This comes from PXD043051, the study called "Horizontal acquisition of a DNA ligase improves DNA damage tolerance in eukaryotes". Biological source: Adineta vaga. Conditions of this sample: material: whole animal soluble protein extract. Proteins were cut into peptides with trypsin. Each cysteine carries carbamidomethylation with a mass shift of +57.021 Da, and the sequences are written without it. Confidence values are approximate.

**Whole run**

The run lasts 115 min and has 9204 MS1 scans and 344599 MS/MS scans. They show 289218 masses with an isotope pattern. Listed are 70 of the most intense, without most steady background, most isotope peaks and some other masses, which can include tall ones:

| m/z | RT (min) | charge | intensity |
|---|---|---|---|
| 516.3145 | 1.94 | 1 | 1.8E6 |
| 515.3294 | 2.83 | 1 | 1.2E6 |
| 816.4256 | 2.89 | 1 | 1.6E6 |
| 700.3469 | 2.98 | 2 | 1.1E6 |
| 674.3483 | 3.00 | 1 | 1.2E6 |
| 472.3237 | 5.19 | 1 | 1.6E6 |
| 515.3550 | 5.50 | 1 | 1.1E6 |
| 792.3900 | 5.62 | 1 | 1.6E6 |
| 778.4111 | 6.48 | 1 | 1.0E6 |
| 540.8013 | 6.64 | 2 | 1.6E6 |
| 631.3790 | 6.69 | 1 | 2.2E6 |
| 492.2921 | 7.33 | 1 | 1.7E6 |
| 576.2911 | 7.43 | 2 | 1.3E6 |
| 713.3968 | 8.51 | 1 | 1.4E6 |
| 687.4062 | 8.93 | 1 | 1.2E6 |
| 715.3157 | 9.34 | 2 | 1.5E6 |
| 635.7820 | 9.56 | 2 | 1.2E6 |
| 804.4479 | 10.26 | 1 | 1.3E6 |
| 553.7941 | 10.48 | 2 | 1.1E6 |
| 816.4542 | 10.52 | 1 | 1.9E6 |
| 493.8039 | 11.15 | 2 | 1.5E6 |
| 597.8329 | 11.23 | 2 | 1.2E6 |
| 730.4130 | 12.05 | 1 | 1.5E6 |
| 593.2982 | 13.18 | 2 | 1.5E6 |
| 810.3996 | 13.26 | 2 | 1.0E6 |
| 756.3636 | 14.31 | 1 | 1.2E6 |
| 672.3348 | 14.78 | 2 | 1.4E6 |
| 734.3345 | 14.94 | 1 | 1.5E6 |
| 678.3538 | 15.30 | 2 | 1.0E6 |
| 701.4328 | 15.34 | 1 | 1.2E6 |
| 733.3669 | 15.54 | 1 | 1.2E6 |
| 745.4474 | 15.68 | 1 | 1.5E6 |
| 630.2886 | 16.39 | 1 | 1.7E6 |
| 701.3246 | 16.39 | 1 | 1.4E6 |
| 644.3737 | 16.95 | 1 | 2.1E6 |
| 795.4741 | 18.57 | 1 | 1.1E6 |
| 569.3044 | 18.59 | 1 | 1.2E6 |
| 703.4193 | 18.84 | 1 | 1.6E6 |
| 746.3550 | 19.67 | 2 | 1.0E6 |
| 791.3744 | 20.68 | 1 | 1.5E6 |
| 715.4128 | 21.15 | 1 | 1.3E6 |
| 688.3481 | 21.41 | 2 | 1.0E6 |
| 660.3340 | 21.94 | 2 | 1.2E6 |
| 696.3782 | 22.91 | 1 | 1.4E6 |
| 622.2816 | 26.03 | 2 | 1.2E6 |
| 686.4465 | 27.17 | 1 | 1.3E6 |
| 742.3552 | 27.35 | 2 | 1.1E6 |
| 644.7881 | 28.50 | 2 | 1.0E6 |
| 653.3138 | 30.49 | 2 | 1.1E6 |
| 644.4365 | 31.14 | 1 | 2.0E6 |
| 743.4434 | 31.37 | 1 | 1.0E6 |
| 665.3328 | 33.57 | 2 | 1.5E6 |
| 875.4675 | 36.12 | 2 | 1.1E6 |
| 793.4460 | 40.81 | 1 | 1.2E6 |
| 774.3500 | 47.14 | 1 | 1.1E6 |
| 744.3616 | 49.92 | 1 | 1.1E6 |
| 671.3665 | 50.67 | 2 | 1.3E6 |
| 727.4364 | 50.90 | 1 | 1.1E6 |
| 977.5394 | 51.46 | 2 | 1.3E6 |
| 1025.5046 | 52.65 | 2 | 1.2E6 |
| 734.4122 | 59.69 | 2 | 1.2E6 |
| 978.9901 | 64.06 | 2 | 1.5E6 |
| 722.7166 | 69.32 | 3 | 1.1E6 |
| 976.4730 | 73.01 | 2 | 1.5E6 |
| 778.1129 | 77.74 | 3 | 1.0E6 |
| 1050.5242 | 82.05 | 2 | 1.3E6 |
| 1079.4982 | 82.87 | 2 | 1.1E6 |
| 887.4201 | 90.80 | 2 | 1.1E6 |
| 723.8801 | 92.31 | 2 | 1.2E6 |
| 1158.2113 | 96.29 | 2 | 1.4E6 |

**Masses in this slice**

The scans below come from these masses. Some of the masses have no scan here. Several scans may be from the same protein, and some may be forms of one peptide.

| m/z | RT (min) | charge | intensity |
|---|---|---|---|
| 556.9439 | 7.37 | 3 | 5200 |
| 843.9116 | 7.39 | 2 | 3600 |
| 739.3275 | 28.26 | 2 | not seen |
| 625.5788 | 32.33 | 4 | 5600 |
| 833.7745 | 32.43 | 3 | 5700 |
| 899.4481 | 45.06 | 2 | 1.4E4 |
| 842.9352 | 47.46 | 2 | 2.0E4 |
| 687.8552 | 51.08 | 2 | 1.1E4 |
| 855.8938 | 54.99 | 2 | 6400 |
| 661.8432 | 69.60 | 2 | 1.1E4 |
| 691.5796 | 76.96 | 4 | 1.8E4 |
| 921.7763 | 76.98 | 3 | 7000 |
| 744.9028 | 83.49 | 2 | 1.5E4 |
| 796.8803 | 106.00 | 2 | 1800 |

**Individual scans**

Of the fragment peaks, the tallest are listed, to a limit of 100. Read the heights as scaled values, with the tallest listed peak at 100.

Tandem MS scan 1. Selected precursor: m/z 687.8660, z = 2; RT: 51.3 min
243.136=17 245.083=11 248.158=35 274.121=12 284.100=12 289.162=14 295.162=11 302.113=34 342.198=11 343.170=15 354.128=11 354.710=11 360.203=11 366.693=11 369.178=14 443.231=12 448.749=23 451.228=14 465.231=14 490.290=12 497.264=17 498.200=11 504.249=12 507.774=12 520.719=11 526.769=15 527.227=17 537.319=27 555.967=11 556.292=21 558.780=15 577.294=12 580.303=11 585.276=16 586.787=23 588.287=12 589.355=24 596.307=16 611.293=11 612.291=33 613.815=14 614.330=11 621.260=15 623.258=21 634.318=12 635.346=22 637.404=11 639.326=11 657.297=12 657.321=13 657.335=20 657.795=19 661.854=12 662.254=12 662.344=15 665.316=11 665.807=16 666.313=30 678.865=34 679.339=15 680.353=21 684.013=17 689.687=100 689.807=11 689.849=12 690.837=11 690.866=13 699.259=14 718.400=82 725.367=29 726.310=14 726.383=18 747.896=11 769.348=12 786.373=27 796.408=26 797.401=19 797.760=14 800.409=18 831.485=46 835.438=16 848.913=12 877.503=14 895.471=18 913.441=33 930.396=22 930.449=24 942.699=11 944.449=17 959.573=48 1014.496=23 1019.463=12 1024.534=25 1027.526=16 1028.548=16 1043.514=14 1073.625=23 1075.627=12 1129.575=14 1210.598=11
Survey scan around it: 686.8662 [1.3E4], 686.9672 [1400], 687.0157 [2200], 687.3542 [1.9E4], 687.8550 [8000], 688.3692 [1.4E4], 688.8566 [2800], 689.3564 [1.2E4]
Fragment assignments: 718.400 is y6 | 959.573 is y8 | 831.485 is y7 | 248.158 is y2 | 678.865 is parent-18^2 | 302.113 is b2 | 786.373 is b6 | 537.319 is y9^2 | 589.355 is y5 | 1014.496 is b8 | 1073.625 is y9 | 657.335 is b5 | 527.227 is b4-17 | 443.231 is b7^2 | 490.290 is y4 | 274.121 is a2 | 769.348 is b6-17 | 284.100 is b2-18 | 1210.598 is b10-18 | 639.326 is b5-18
Assignment: DWNKLEVEITK 99%

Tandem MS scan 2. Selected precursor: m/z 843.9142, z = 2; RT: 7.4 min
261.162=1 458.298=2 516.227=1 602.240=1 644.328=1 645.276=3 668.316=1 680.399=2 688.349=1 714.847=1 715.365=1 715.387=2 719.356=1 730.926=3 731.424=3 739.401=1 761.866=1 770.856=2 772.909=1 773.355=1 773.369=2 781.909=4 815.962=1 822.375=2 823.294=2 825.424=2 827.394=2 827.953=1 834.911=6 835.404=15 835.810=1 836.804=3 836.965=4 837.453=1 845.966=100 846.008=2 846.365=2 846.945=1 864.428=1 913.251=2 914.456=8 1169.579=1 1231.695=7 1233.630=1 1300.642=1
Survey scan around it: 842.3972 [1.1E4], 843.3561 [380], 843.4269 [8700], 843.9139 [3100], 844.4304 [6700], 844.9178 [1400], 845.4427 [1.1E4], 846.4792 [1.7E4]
Fragment assignments: 835.404 is parent-17^2 | 914.456 is y9 | 834.911 is parent-18^2 | 645.276 is b5 | 773.369 is b6 | 770.856 is b14^2 | 516.227 is b4 | 688.349 is y7 | 1300.642 is y12 | 761.866 is b14-18^2
Assignment: EEKEEKPEGDAALNK 90%

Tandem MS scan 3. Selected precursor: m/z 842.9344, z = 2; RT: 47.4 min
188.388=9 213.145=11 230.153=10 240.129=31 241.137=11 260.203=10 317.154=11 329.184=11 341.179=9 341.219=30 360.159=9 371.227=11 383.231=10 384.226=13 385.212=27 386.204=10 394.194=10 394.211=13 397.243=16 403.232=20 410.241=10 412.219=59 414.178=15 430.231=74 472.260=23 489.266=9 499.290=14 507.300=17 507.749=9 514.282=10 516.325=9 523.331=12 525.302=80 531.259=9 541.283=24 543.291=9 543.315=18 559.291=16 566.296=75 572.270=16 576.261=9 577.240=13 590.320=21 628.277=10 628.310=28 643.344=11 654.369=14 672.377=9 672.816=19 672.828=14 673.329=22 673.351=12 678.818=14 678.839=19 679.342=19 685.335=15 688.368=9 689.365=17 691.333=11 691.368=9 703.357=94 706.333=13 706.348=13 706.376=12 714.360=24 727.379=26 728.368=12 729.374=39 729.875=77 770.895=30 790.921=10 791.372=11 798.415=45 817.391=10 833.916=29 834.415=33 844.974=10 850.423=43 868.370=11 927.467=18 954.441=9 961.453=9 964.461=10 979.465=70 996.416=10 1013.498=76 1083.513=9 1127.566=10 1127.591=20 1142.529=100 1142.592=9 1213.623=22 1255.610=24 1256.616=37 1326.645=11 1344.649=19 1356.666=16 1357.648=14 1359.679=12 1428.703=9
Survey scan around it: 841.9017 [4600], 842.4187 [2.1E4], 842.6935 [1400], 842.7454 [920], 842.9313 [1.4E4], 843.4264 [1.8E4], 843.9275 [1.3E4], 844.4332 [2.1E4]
Fragment assignments: no assignments
Assignment: no peptide assigned

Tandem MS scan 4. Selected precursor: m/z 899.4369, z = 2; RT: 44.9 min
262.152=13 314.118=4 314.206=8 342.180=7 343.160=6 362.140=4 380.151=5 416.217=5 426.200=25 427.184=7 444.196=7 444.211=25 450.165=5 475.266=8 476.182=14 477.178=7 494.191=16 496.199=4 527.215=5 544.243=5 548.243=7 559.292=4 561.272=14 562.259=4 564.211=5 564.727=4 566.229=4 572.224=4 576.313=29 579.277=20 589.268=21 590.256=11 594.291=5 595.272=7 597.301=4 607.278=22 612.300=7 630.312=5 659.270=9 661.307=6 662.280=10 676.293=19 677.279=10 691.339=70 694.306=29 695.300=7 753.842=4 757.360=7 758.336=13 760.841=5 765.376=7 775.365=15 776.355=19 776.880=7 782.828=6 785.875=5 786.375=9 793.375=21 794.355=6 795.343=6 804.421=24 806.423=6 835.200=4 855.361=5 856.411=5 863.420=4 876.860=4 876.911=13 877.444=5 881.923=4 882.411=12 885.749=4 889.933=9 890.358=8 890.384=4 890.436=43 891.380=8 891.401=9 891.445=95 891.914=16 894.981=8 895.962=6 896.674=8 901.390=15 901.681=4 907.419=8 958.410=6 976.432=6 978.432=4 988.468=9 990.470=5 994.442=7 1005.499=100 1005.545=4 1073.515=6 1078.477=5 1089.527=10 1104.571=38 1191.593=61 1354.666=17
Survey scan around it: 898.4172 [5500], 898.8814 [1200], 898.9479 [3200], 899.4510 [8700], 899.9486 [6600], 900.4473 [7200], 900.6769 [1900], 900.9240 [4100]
Fragment assignments: 1005.499 is y9 | 691.339 is y6 | 1191.593 is y11 | 890.436 is parent-18^2 | 1104.571 is y10 | 576.313 is y5 | 694.306 is b6 | 444.211 is b4 | 426.200 is b4-18 | 804.421 is y7 | 607.278 is b5 | 589.268 is b5-18 | 793.375 is b7 | 579.277 is a5 | 776.355 is b7-17 | 676.293 is b6-18 | 1354.666 is y12 | 494.191 is NDTY internal | 775.365 is b7-18 | 262.152 is y2 | 677.279 is b6-17 | 1089.527 is b10-18 | 786.375 is y14^2 M+1 | 988.468 is y9-17 | 907.419 is b8 | 475.266 is y4 | 765.376 is a7 | 994.442 is b9 | 427.184 is b4-17 | 343.160 is b3 | 976.432 is b9-18 | 785.875 is y14^2 | 416.217 is a4 | 890.384 is b8-17
Assignment: LNDTYSVNSIDTNVSR 99%

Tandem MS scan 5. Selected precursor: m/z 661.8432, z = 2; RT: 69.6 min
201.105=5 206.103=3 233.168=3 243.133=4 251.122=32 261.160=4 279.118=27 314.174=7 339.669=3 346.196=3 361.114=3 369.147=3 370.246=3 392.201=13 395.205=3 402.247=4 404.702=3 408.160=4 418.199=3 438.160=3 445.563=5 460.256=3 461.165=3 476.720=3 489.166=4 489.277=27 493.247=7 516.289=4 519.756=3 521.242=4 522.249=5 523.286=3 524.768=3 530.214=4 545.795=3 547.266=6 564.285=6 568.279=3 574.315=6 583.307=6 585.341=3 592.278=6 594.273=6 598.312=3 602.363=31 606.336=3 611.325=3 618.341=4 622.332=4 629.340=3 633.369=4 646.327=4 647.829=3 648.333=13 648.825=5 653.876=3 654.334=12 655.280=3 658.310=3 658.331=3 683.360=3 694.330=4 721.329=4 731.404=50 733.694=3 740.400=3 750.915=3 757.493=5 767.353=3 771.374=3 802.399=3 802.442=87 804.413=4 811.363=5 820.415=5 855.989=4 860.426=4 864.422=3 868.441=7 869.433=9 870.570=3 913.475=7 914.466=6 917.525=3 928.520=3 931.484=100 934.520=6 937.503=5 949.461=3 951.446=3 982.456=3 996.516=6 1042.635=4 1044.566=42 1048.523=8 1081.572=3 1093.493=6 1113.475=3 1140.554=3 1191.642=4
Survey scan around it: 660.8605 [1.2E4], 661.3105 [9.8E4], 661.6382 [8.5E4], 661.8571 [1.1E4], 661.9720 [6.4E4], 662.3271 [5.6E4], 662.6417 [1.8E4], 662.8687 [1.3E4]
Fragment assignments: 931.484 is y8 | 802.442 is y7 | 731.404 is y6 | 1044.566 is y9 | 251.122 is a2 | 602.363 is y5 | 489.277 is y4 | 279.118 is b2 | 392.201 is b3 | 493.247 is a4 | 913.475 is y8-18 | 314.174 is IEA internal | 592.278 is b5 | 914.466 is y8-17 | 564.285 is a5 | 1191.642 is y10 | 243.133 is IE internal | 721.329 is b6 | 402.247 is y3 | 261.160 is FI internal | 521.242 is b4 | 585.341 is y5-17
Assignment: MFIEAELSNLR 99%

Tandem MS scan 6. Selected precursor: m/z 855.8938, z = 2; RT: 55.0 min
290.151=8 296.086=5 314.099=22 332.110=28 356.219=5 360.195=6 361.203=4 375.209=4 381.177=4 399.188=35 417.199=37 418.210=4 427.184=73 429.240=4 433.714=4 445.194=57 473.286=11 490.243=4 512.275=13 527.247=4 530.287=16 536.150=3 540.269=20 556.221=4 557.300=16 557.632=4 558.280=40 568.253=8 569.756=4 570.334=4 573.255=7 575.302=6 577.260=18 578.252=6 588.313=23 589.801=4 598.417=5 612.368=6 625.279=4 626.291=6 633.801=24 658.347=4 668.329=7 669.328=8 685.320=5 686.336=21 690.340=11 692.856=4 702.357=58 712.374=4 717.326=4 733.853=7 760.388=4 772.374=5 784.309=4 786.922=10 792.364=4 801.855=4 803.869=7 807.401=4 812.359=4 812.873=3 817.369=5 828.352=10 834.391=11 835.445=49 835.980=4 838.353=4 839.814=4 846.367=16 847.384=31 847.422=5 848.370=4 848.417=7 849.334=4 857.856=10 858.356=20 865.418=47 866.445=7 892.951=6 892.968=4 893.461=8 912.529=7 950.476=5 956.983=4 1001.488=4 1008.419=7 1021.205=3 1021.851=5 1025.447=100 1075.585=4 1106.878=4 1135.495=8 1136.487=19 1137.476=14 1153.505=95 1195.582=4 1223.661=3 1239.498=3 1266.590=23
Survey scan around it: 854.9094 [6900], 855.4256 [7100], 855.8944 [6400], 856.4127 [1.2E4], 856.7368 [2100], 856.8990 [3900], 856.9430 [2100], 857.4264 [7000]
Fragment assignments: 1025.447 is y8 | 1153.505 is y9 | 427.184 is b4-18 | 702.357 is y6 | 445.194 is b4 | 865.418 is y7 | 558.280 is b5 | 417.199 is a4 | 847.384 is parent-17^2 | 332.110 is b3 | 633.801 is y10^2 | 1266.590 is y10 | 588.313 is y5 | 314.099 is b3-18 | 686.336 is b6 | 540.269 is b5-18 | 1136.487 is y9-17 | 577.260 is y9^2 | 530.287 is a5 | 846.367 is b7 | 473.286 is y4 | 690.340 is y11^2 | 828.352 is b7-18 | 568.253 is y9-18^2 | 1135.495 is y9-18 | 733.853 is y12^2 | 1008.419 is y8-17 | 668.329 is b6-18 | 360.195 is y3 | 685.320 is y6-17 | 625.279 is y10-17^2 | 658.347 is a6
Assignment: EDSLIQCYNDLNAR 99%

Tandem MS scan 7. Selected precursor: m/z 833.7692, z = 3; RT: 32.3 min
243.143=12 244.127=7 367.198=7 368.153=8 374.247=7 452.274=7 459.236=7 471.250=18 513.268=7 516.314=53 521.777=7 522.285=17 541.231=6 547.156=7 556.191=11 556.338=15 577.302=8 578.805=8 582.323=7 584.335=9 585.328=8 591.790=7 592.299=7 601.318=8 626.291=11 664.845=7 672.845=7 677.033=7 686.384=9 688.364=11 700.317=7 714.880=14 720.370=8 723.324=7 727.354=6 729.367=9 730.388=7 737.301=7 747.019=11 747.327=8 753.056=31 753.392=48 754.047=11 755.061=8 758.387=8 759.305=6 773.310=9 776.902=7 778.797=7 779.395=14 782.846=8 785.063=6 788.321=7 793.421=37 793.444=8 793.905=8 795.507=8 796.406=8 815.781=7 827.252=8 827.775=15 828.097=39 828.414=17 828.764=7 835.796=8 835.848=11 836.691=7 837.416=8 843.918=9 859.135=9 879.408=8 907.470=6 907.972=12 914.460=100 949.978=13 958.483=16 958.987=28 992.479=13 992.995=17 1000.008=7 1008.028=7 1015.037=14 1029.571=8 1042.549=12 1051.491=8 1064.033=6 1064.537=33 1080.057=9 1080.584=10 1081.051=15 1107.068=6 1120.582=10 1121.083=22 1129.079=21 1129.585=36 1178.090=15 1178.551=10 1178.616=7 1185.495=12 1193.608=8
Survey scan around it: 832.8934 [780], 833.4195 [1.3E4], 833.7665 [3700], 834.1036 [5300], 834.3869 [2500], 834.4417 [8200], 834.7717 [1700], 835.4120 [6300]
Fragment assignments: 914.460 is y9 | 516.314 is y5 | 753.392 is y20^3 M+1 | 828.097 is parent-17^3 | 793.421 is b13^2 | 1129.585 is y20^2 M+1 | 753.056 is y20^3 | 958.987 is y17^2 M+1 | 1121.083 is y20-17^2 M+1 | 1129.079 is y20^2 | 471.250 is b4 | 958.483 is y17^2 | 827.775 is parent-18^3 | 556.338 is a5 | 779.395 is y14^2 | 1015.037 is y18^2 | 714.880 is y13^2 | 992.479 is b17^2 | 949.978 is y17-17^2 | 1042.549 is y10 | 907.972 is y16^2 | 688.364 is y7 | 1120.582 is y20-17^2 | 843.918 is y15^2 | 729.367 is b12^2 | 584.335 is b5 | 577.302 is y11-18^2 | 720.370 is b12-18^2 | 1193.608 is y21^2 | 244.127 is y2-17 | 521.777 is y10^2 | 374.247 is y3 | 664.845 is b11^2 | 513.268 is y10-17^2 | 541.231 is PEGDAA internal
Assignment: LEVEITKEEKEEKPEGDAALNK 99%

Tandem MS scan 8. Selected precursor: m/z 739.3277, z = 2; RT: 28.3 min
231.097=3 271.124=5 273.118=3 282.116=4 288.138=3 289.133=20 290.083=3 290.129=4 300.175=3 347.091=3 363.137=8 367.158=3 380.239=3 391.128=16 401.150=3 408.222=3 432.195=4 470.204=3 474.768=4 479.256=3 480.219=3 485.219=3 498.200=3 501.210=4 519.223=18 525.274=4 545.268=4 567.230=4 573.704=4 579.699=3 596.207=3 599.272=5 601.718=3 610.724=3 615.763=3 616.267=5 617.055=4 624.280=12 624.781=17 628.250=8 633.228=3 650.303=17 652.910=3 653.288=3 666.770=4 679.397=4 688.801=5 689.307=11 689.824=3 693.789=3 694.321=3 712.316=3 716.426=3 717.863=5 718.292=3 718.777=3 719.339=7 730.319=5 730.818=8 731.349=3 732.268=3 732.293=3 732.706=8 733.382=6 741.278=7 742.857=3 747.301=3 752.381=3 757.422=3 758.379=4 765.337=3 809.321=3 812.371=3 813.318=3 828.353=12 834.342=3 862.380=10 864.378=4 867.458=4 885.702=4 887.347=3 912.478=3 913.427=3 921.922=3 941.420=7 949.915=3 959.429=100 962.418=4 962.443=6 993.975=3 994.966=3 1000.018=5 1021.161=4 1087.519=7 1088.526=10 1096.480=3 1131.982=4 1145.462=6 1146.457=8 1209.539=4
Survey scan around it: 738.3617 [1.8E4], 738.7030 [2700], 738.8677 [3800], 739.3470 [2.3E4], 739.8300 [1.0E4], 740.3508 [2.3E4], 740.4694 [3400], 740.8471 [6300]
Fragment assignments: 959.429 is y8 | 289.133 is CK internal | 519.223 is b4 | 624.781 is y10^2 M+1 | 650.303 is y5 | 391.128 is b3 | 828.353 is b7 | 624.280 is y10^2 | 862.380 is y7 | 1146.457 is b10 M+1 | 730.818 is parent-17^2 | 363.137 is a3 | 1087.519 is y9 | 941.420 is y8-18 | 1145.462 is b10 | 616.267 is b5 | 730.319 is parent-18^2 | 688.801 is y11^2 | 501.210 is b4-18 | 367.158 is PPDG internal | 498.200 is PPDGM internal | 480.219 is y8^2 | 401.150 is PDGM internal | 290.083 is EC internal | 615.763 is y10-17^2 | 231.097 is b2
Assignment: TECKPPDGMEWK 99%

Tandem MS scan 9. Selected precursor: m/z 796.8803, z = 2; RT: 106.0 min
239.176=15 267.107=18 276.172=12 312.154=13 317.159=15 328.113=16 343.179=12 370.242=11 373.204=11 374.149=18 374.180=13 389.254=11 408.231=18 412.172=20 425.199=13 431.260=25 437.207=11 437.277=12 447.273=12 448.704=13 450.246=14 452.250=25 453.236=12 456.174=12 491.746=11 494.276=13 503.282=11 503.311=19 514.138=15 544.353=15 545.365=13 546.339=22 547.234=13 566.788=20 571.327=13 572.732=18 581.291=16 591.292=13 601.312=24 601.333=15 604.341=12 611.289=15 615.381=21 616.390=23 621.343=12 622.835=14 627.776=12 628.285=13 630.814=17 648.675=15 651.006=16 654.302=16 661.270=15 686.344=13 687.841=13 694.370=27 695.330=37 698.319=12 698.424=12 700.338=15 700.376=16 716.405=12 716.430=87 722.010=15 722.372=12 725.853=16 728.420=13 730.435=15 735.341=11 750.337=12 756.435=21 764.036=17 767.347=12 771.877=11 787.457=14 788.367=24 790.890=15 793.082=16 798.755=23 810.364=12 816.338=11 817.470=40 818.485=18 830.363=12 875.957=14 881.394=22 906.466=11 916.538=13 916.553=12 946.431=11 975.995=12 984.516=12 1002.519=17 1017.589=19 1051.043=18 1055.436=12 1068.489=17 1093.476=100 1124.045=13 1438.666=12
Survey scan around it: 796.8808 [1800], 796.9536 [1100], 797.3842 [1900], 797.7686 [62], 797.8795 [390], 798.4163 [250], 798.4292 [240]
Fragment assignments: no assignments
Assignment: unassigned

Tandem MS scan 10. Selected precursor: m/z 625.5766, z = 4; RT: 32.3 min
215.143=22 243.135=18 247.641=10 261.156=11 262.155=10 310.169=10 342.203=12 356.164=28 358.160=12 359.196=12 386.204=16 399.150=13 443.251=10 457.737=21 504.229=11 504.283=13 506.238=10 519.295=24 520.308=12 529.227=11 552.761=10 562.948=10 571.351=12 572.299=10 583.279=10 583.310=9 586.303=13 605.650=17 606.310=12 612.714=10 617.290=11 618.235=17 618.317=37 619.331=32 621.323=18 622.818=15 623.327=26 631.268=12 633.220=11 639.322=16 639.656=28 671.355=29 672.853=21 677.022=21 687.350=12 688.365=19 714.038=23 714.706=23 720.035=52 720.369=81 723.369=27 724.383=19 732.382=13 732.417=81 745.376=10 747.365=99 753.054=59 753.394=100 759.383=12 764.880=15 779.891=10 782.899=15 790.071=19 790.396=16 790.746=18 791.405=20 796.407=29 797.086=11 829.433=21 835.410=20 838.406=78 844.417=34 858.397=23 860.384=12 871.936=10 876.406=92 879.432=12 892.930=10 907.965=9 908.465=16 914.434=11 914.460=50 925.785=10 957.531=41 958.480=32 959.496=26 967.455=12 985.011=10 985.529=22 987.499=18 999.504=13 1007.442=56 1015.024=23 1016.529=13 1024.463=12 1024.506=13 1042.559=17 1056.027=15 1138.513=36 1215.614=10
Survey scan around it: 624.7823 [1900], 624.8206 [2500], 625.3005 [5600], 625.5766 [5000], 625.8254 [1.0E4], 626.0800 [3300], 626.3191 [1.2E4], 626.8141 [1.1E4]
Same neutral mass as scan 7, in a different charge state and at about the same time. The peaks in common include that scan's y7, y9, y10, y16^2, y17^2, y18^2 and y20^3.
Fragment assignments: 753.394 is y20^3 M+1 | 720.369 is b12-18^2 | 753.054 is y20^3 | 720.035 is y19^3 | 914.460 is y9 | 958.480 is y17^2 | 639.656 is y17^3 M+1 | 1015.024 is y18^2 | 215.143 is a2 | 677.022 is y18^3 | 457.737 is y9^2 | 835.410 is y15-17^2 | 688.365 is y7 | 243.135 is b2 | 621.323 is parent-17^4 | 605.650 is y16^3 | 1042.559 is y10 | 639.322 is y17^3 | 908.465 is y16^2 M+1 | 586.303 is y11^2 | 399.150 is PEGD internal | 358.160 is EVE internal | 342.203 is b3 | 359.196 is TKE internal | 261.156 is y2 | 443.251 is VEIT internal | 562.948 is y15^3 | 907.965 is y16^2
Assignment: LEVEITKEEKEEKPEGDAALNK 99%
Likely interfering peptide: HRPDLIPQFK/2 at m/z 625.85, with 519.295 is y4 | 619.331 is b5 | 732.417 is b6 | 957.531 is b8

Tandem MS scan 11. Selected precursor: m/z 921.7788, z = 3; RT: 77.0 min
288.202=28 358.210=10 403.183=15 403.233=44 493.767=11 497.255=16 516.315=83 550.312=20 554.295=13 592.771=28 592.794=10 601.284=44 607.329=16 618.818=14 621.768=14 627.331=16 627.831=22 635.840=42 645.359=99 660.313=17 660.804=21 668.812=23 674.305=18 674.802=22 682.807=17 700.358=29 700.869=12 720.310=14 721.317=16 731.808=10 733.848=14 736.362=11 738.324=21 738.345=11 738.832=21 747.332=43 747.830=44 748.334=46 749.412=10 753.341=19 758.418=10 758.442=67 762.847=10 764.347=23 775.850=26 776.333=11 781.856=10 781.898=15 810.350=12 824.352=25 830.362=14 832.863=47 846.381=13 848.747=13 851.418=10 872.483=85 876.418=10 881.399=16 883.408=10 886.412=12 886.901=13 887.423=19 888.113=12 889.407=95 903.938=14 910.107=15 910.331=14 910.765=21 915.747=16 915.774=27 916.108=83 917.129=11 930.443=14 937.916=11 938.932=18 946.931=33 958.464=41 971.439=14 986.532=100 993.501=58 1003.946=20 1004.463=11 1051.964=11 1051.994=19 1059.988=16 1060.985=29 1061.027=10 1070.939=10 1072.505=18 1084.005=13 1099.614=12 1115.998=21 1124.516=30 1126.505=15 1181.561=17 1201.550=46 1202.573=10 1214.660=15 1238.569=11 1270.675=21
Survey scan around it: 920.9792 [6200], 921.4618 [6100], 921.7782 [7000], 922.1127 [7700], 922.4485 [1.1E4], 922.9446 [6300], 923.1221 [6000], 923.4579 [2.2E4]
Fragment assignments: 986.532 is y8 | 645.359 is y5 | 889.407 is b16^2 | 872.483 is y7 | 916.108 is parent-17^3 | 516.315 is y4 | 758.442 is y6 | 832.863 is b15^2 | 748.334 is b13^2 M+2 | 1201.550 is b11 | 403.233 is y3 | 747.830 is b13^2 M+1 | 601.284 is b11^2 | 747.332 is b13^2 | 635.840 is y11^2 | 958.464 is b9 | 1124.516 is b20^2 | 700.358 is y12^2 | 288.202 is y2 | 592.771 is b11-17^2 | 915.774 is parent-18^3 | 775.850 is b14^2 | 824.352 is b15-17^2 | 627.831 is y11-17^2 M+1 | 674.802 is b12-17^2 M+1 | 1270.675 is y11 | 1115.998 is b20-17^2 | 738.832 is b13-17^2 | 738.324 is b13-18^2 | 550.312 is y9^2 | 887.423 is b8 | 1072.505 is b10 | 674.305 is b12-17^2 | 682.807 is b12^2 | 607.329 is y10^2 | 627.331 is y11-17^2 | 1059.988 is b19^2 | 403.183 is b4 | 781.898 is y13^2 | 930.443 is y16-17^2 | 1099.614 is y9 | 493.767 is y8^2 | 1238.569 is b22^2 | 937.916 is b17-17^2
Assignment: TSAE[+14.0157]FHSLANEYEGNLNNLELDLR 85%

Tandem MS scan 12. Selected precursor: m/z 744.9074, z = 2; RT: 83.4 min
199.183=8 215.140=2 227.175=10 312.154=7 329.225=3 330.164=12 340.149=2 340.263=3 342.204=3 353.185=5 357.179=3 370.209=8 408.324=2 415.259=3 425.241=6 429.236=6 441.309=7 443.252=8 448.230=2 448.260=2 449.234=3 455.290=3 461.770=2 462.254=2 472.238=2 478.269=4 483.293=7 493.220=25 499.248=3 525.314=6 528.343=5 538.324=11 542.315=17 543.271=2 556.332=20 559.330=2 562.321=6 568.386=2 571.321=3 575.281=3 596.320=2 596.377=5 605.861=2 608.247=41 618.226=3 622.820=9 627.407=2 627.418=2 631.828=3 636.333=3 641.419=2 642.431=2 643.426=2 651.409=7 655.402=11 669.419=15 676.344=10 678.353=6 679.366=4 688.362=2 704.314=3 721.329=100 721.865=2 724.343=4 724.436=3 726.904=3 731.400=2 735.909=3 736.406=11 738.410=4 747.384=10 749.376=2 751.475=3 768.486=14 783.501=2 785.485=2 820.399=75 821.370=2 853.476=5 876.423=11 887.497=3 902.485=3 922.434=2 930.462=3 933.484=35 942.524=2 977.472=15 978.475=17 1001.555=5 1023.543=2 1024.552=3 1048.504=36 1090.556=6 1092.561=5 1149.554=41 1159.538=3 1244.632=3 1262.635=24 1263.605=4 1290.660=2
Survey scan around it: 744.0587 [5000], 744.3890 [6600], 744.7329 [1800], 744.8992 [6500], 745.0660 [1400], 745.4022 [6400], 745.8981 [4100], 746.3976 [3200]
Fragment assignments: 721.329 is y6 | 820.399 is y7 | 608.247 is y5 | 1149.554 is y10 | 1048.504 is y9 | 933.484 is y8 | 493.220 is y4 | 1262.635 is y11 | 556.332 is b5 | 669.419 is b6 | 768.486 is b7 | 330.164 is LTD internal | 538.324 is b5-18 | 736.406 is parent-17^2 | 227.175 is b2 | 622.820 is y11-18^2 | 443.252 is LLTD internal | 199.183 is a2 | 312.154 is LTD-18 internal | 441.309 is b4 | 651.409 is b6-18 | 429.236 is TDLV internal | 528.343 is a5 | 679.366 is y12-18^2 | 340.263 is b3 | 704.314 is y6-17 | 735.909 is parent-18^2 | 631.828 is y11^2 | 1244.632 is y11-18 | 575.281 is y10^2 | 641.419 is a6 | 215.140 is LT internal | 688.362 is y12^2
Assignment: LLLTDLVLDCSAR 99%

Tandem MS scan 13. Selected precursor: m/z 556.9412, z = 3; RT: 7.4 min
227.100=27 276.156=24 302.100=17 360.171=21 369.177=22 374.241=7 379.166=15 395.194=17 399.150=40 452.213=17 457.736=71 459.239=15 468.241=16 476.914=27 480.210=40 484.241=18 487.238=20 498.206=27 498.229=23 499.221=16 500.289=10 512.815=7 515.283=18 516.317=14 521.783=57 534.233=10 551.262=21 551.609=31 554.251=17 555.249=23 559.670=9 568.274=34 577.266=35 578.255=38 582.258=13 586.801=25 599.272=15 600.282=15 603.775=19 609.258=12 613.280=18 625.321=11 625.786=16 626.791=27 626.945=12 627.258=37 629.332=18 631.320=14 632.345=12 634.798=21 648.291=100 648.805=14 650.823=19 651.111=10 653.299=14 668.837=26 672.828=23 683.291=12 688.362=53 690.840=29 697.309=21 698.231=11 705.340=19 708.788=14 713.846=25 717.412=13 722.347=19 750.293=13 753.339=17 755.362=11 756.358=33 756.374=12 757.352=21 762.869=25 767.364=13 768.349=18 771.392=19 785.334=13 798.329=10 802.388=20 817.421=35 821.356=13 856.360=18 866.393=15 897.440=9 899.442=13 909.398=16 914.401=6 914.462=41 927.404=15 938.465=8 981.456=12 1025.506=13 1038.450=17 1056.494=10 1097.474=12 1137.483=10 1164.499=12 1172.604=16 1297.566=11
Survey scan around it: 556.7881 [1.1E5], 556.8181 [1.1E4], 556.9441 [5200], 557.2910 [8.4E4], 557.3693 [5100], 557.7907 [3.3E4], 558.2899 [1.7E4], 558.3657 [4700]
Compared with scan 2, the neutral mass is about 18.01 Da lighter. Recurring here: that scan's y7 and y9. Moved by the same mass: scan 2's b5 to 627.258, b6 to 755.362.
Fragment assignments: 648.291 is b12^2 | 457.736 is y9^2 | 521.783 is y10^2 | 688.362 is y7 | 914.462 is y9 | 399.150 is PEGD internal | 480.210 is b4-18 | 627.258 is b5 | 817.421 is y8 | 498.229 is b4 | 369.177 is b3 | 551.262 is parent-17^3 | 603.775 is b11-18^2 | 650.823 is y12^2 | 515.283 is KEEK internal | 484.241 is EEKP internal | 302.100 is EGD internal | 753.339 is b14-17^2 | 599.272 is a5 | 516.317 is y5 | 609.258 is b5-18 | 981.456 is b8 | 755.362 is b6 | 897.440 is y9-17 | 374.241 is y3
Assignment: [-18.0106]-EEKEEKPEGDAALNK 75%

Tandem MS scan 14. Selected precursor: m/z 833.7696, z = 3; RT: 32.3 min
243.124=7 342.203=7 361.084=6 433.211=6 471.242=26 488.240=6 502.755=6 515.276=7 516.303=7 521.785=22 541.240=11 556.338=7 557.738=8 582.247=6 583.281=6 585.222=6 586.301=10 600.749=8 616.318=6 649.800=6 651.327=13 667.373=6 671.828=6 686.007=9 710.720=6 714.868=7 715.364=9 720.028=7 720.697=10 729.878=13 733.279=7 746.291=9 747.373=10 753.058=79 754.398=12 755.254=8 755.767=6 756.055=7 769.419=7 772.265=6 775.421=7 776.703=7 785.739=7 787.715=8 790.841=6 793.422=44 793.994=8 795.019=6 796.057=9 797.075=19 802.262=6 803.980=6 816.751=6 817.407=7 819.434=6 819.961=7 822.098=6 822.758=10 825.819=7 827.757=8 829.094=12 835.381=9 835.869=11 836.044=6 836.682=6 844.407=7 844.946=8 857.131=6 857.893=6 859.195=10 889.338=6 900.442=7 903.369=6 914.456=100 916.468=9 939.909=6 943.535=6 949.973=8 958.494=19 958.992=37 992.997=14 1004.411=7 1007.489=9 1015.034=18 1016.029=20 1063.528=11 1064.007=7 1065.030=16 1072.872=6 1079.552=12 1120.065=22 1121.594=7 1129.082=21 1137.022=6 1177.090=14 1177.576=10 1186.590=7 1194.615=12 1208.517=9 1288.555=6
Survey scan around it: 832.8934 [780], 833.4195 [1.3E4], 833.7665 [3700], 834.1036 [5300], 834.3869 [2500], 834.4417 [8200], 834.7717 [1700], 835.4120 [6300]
Same precursor as scan 7 and at about the same time. Recurring here: scan 7's b13^2, y9, y10^2, y13^2, y17^2, y18^2, y20^2 and y20^3.
Fragment assignments: 914.456 is y9 | 753.058 is y20^3 | 793.422 is b13^2 | 958.992 is y17^2 M+1 | 471.242 is b4 | 521.785 is y10^2 | 1120.065 is b20^2 | 1129.082 is y20^2 | 958.494 is y17^2 | 1015.034 is y18^2 | 1177.090 is b21^2 | 1079.552 is y19^2 | 1063.528 is b19^2 | 586.301 is y11^2 | 715.364 is y13^2 M+1 | 827.757 is parent-18^3 | 949.973 is y17-17^2 | 714.868 is y13^2 | 817.407 is y8 | 342.203 is b3 | 667.373 is b6-18
Assignment: LEVEITKEEKEEKPEGDAALNK 99%

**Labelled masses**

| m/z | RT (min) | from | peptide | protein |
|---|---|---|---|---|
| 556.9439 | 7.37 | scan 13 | [-18.0106]-EEKEEKPEGDAALNK (uncertain) | Suppressor of G2 allele of SKP1 (A0A816D6L4), if the peptide is right |
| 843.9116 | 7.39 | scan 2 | EEKEEKPEGDAALNK | Suppressor of G2 allele of SKP1 (A0A816D6L4) |
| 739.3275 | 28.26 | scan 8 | TECKPPDGMEWK | Suppressor of G2 allele of SKP1 (A0A816D6L4) |
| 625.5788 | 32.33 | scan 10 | LEVEITKEEKEEKPEGDAALNK | Suppressor of G2 allele of SKP1 (A0A816D6L4) |
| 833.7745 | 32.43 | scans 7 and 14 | LEVEITKEEKEEKPEGDAALNK | Suppressor of G2 allele of SKP1 (A0A816D6L4) |
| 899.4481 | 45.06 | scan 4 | LNDTYSVNSIDTNVSR | Mitochondria-eating protein (A0A814KCZ7) |
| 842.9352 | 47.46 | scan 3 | unknown | - |
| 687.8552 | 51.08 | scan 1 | DWNKLEVEITK | Suppressor of G2 allele of SKP1 (A0A816D6L4) |
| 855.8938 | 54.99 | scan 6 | EDSLIQCYNDLNAR | a variant or close relative of Mitochondria-eating protein (A0A814KCZ7) |
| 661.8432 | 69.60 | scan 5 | MFIEAELSNLR | Mitochondria-eating protein (A0A814KCZ7) |
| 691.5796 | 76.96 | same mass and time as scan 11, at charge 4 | TSAE[+14.0157]FHSLANEYEGNLNNLELDLR | Mitochondria-eating protein (A0A814KCZ7) |
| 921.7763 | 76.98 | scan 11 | TSAE[+14.0157]FHSLANEYEGNLNNLELDLR | Mitochondria-eating protein (A0A814KCZ7) |
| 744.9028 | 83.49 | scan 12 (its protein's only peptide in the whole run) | LLLTDLVLDCSAR | Carboxylesterase type B domain-containing protein (A0A815XBF8) (rests on one peptide) |
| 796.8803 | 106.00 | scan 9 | unknown | - |

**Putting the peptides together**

- Scans 1, 2, 7, 8, 10 and 14: 4 peptides of Suppressor of G2 allele of SKP1 (EDS130_LOCUS2517, A0A816D6L4, Adineta ricciae). These scans cover residues 142-167 and 208-219 of its 222 residues. Scan 13 may belong here too.
- Scans 4, 5, 6 and 11: 4 peptides of Mitochondria-eating protein (XAT740_LOCUS15707, A0A814KCZ7, Adineta ricciae) or of its close relatives.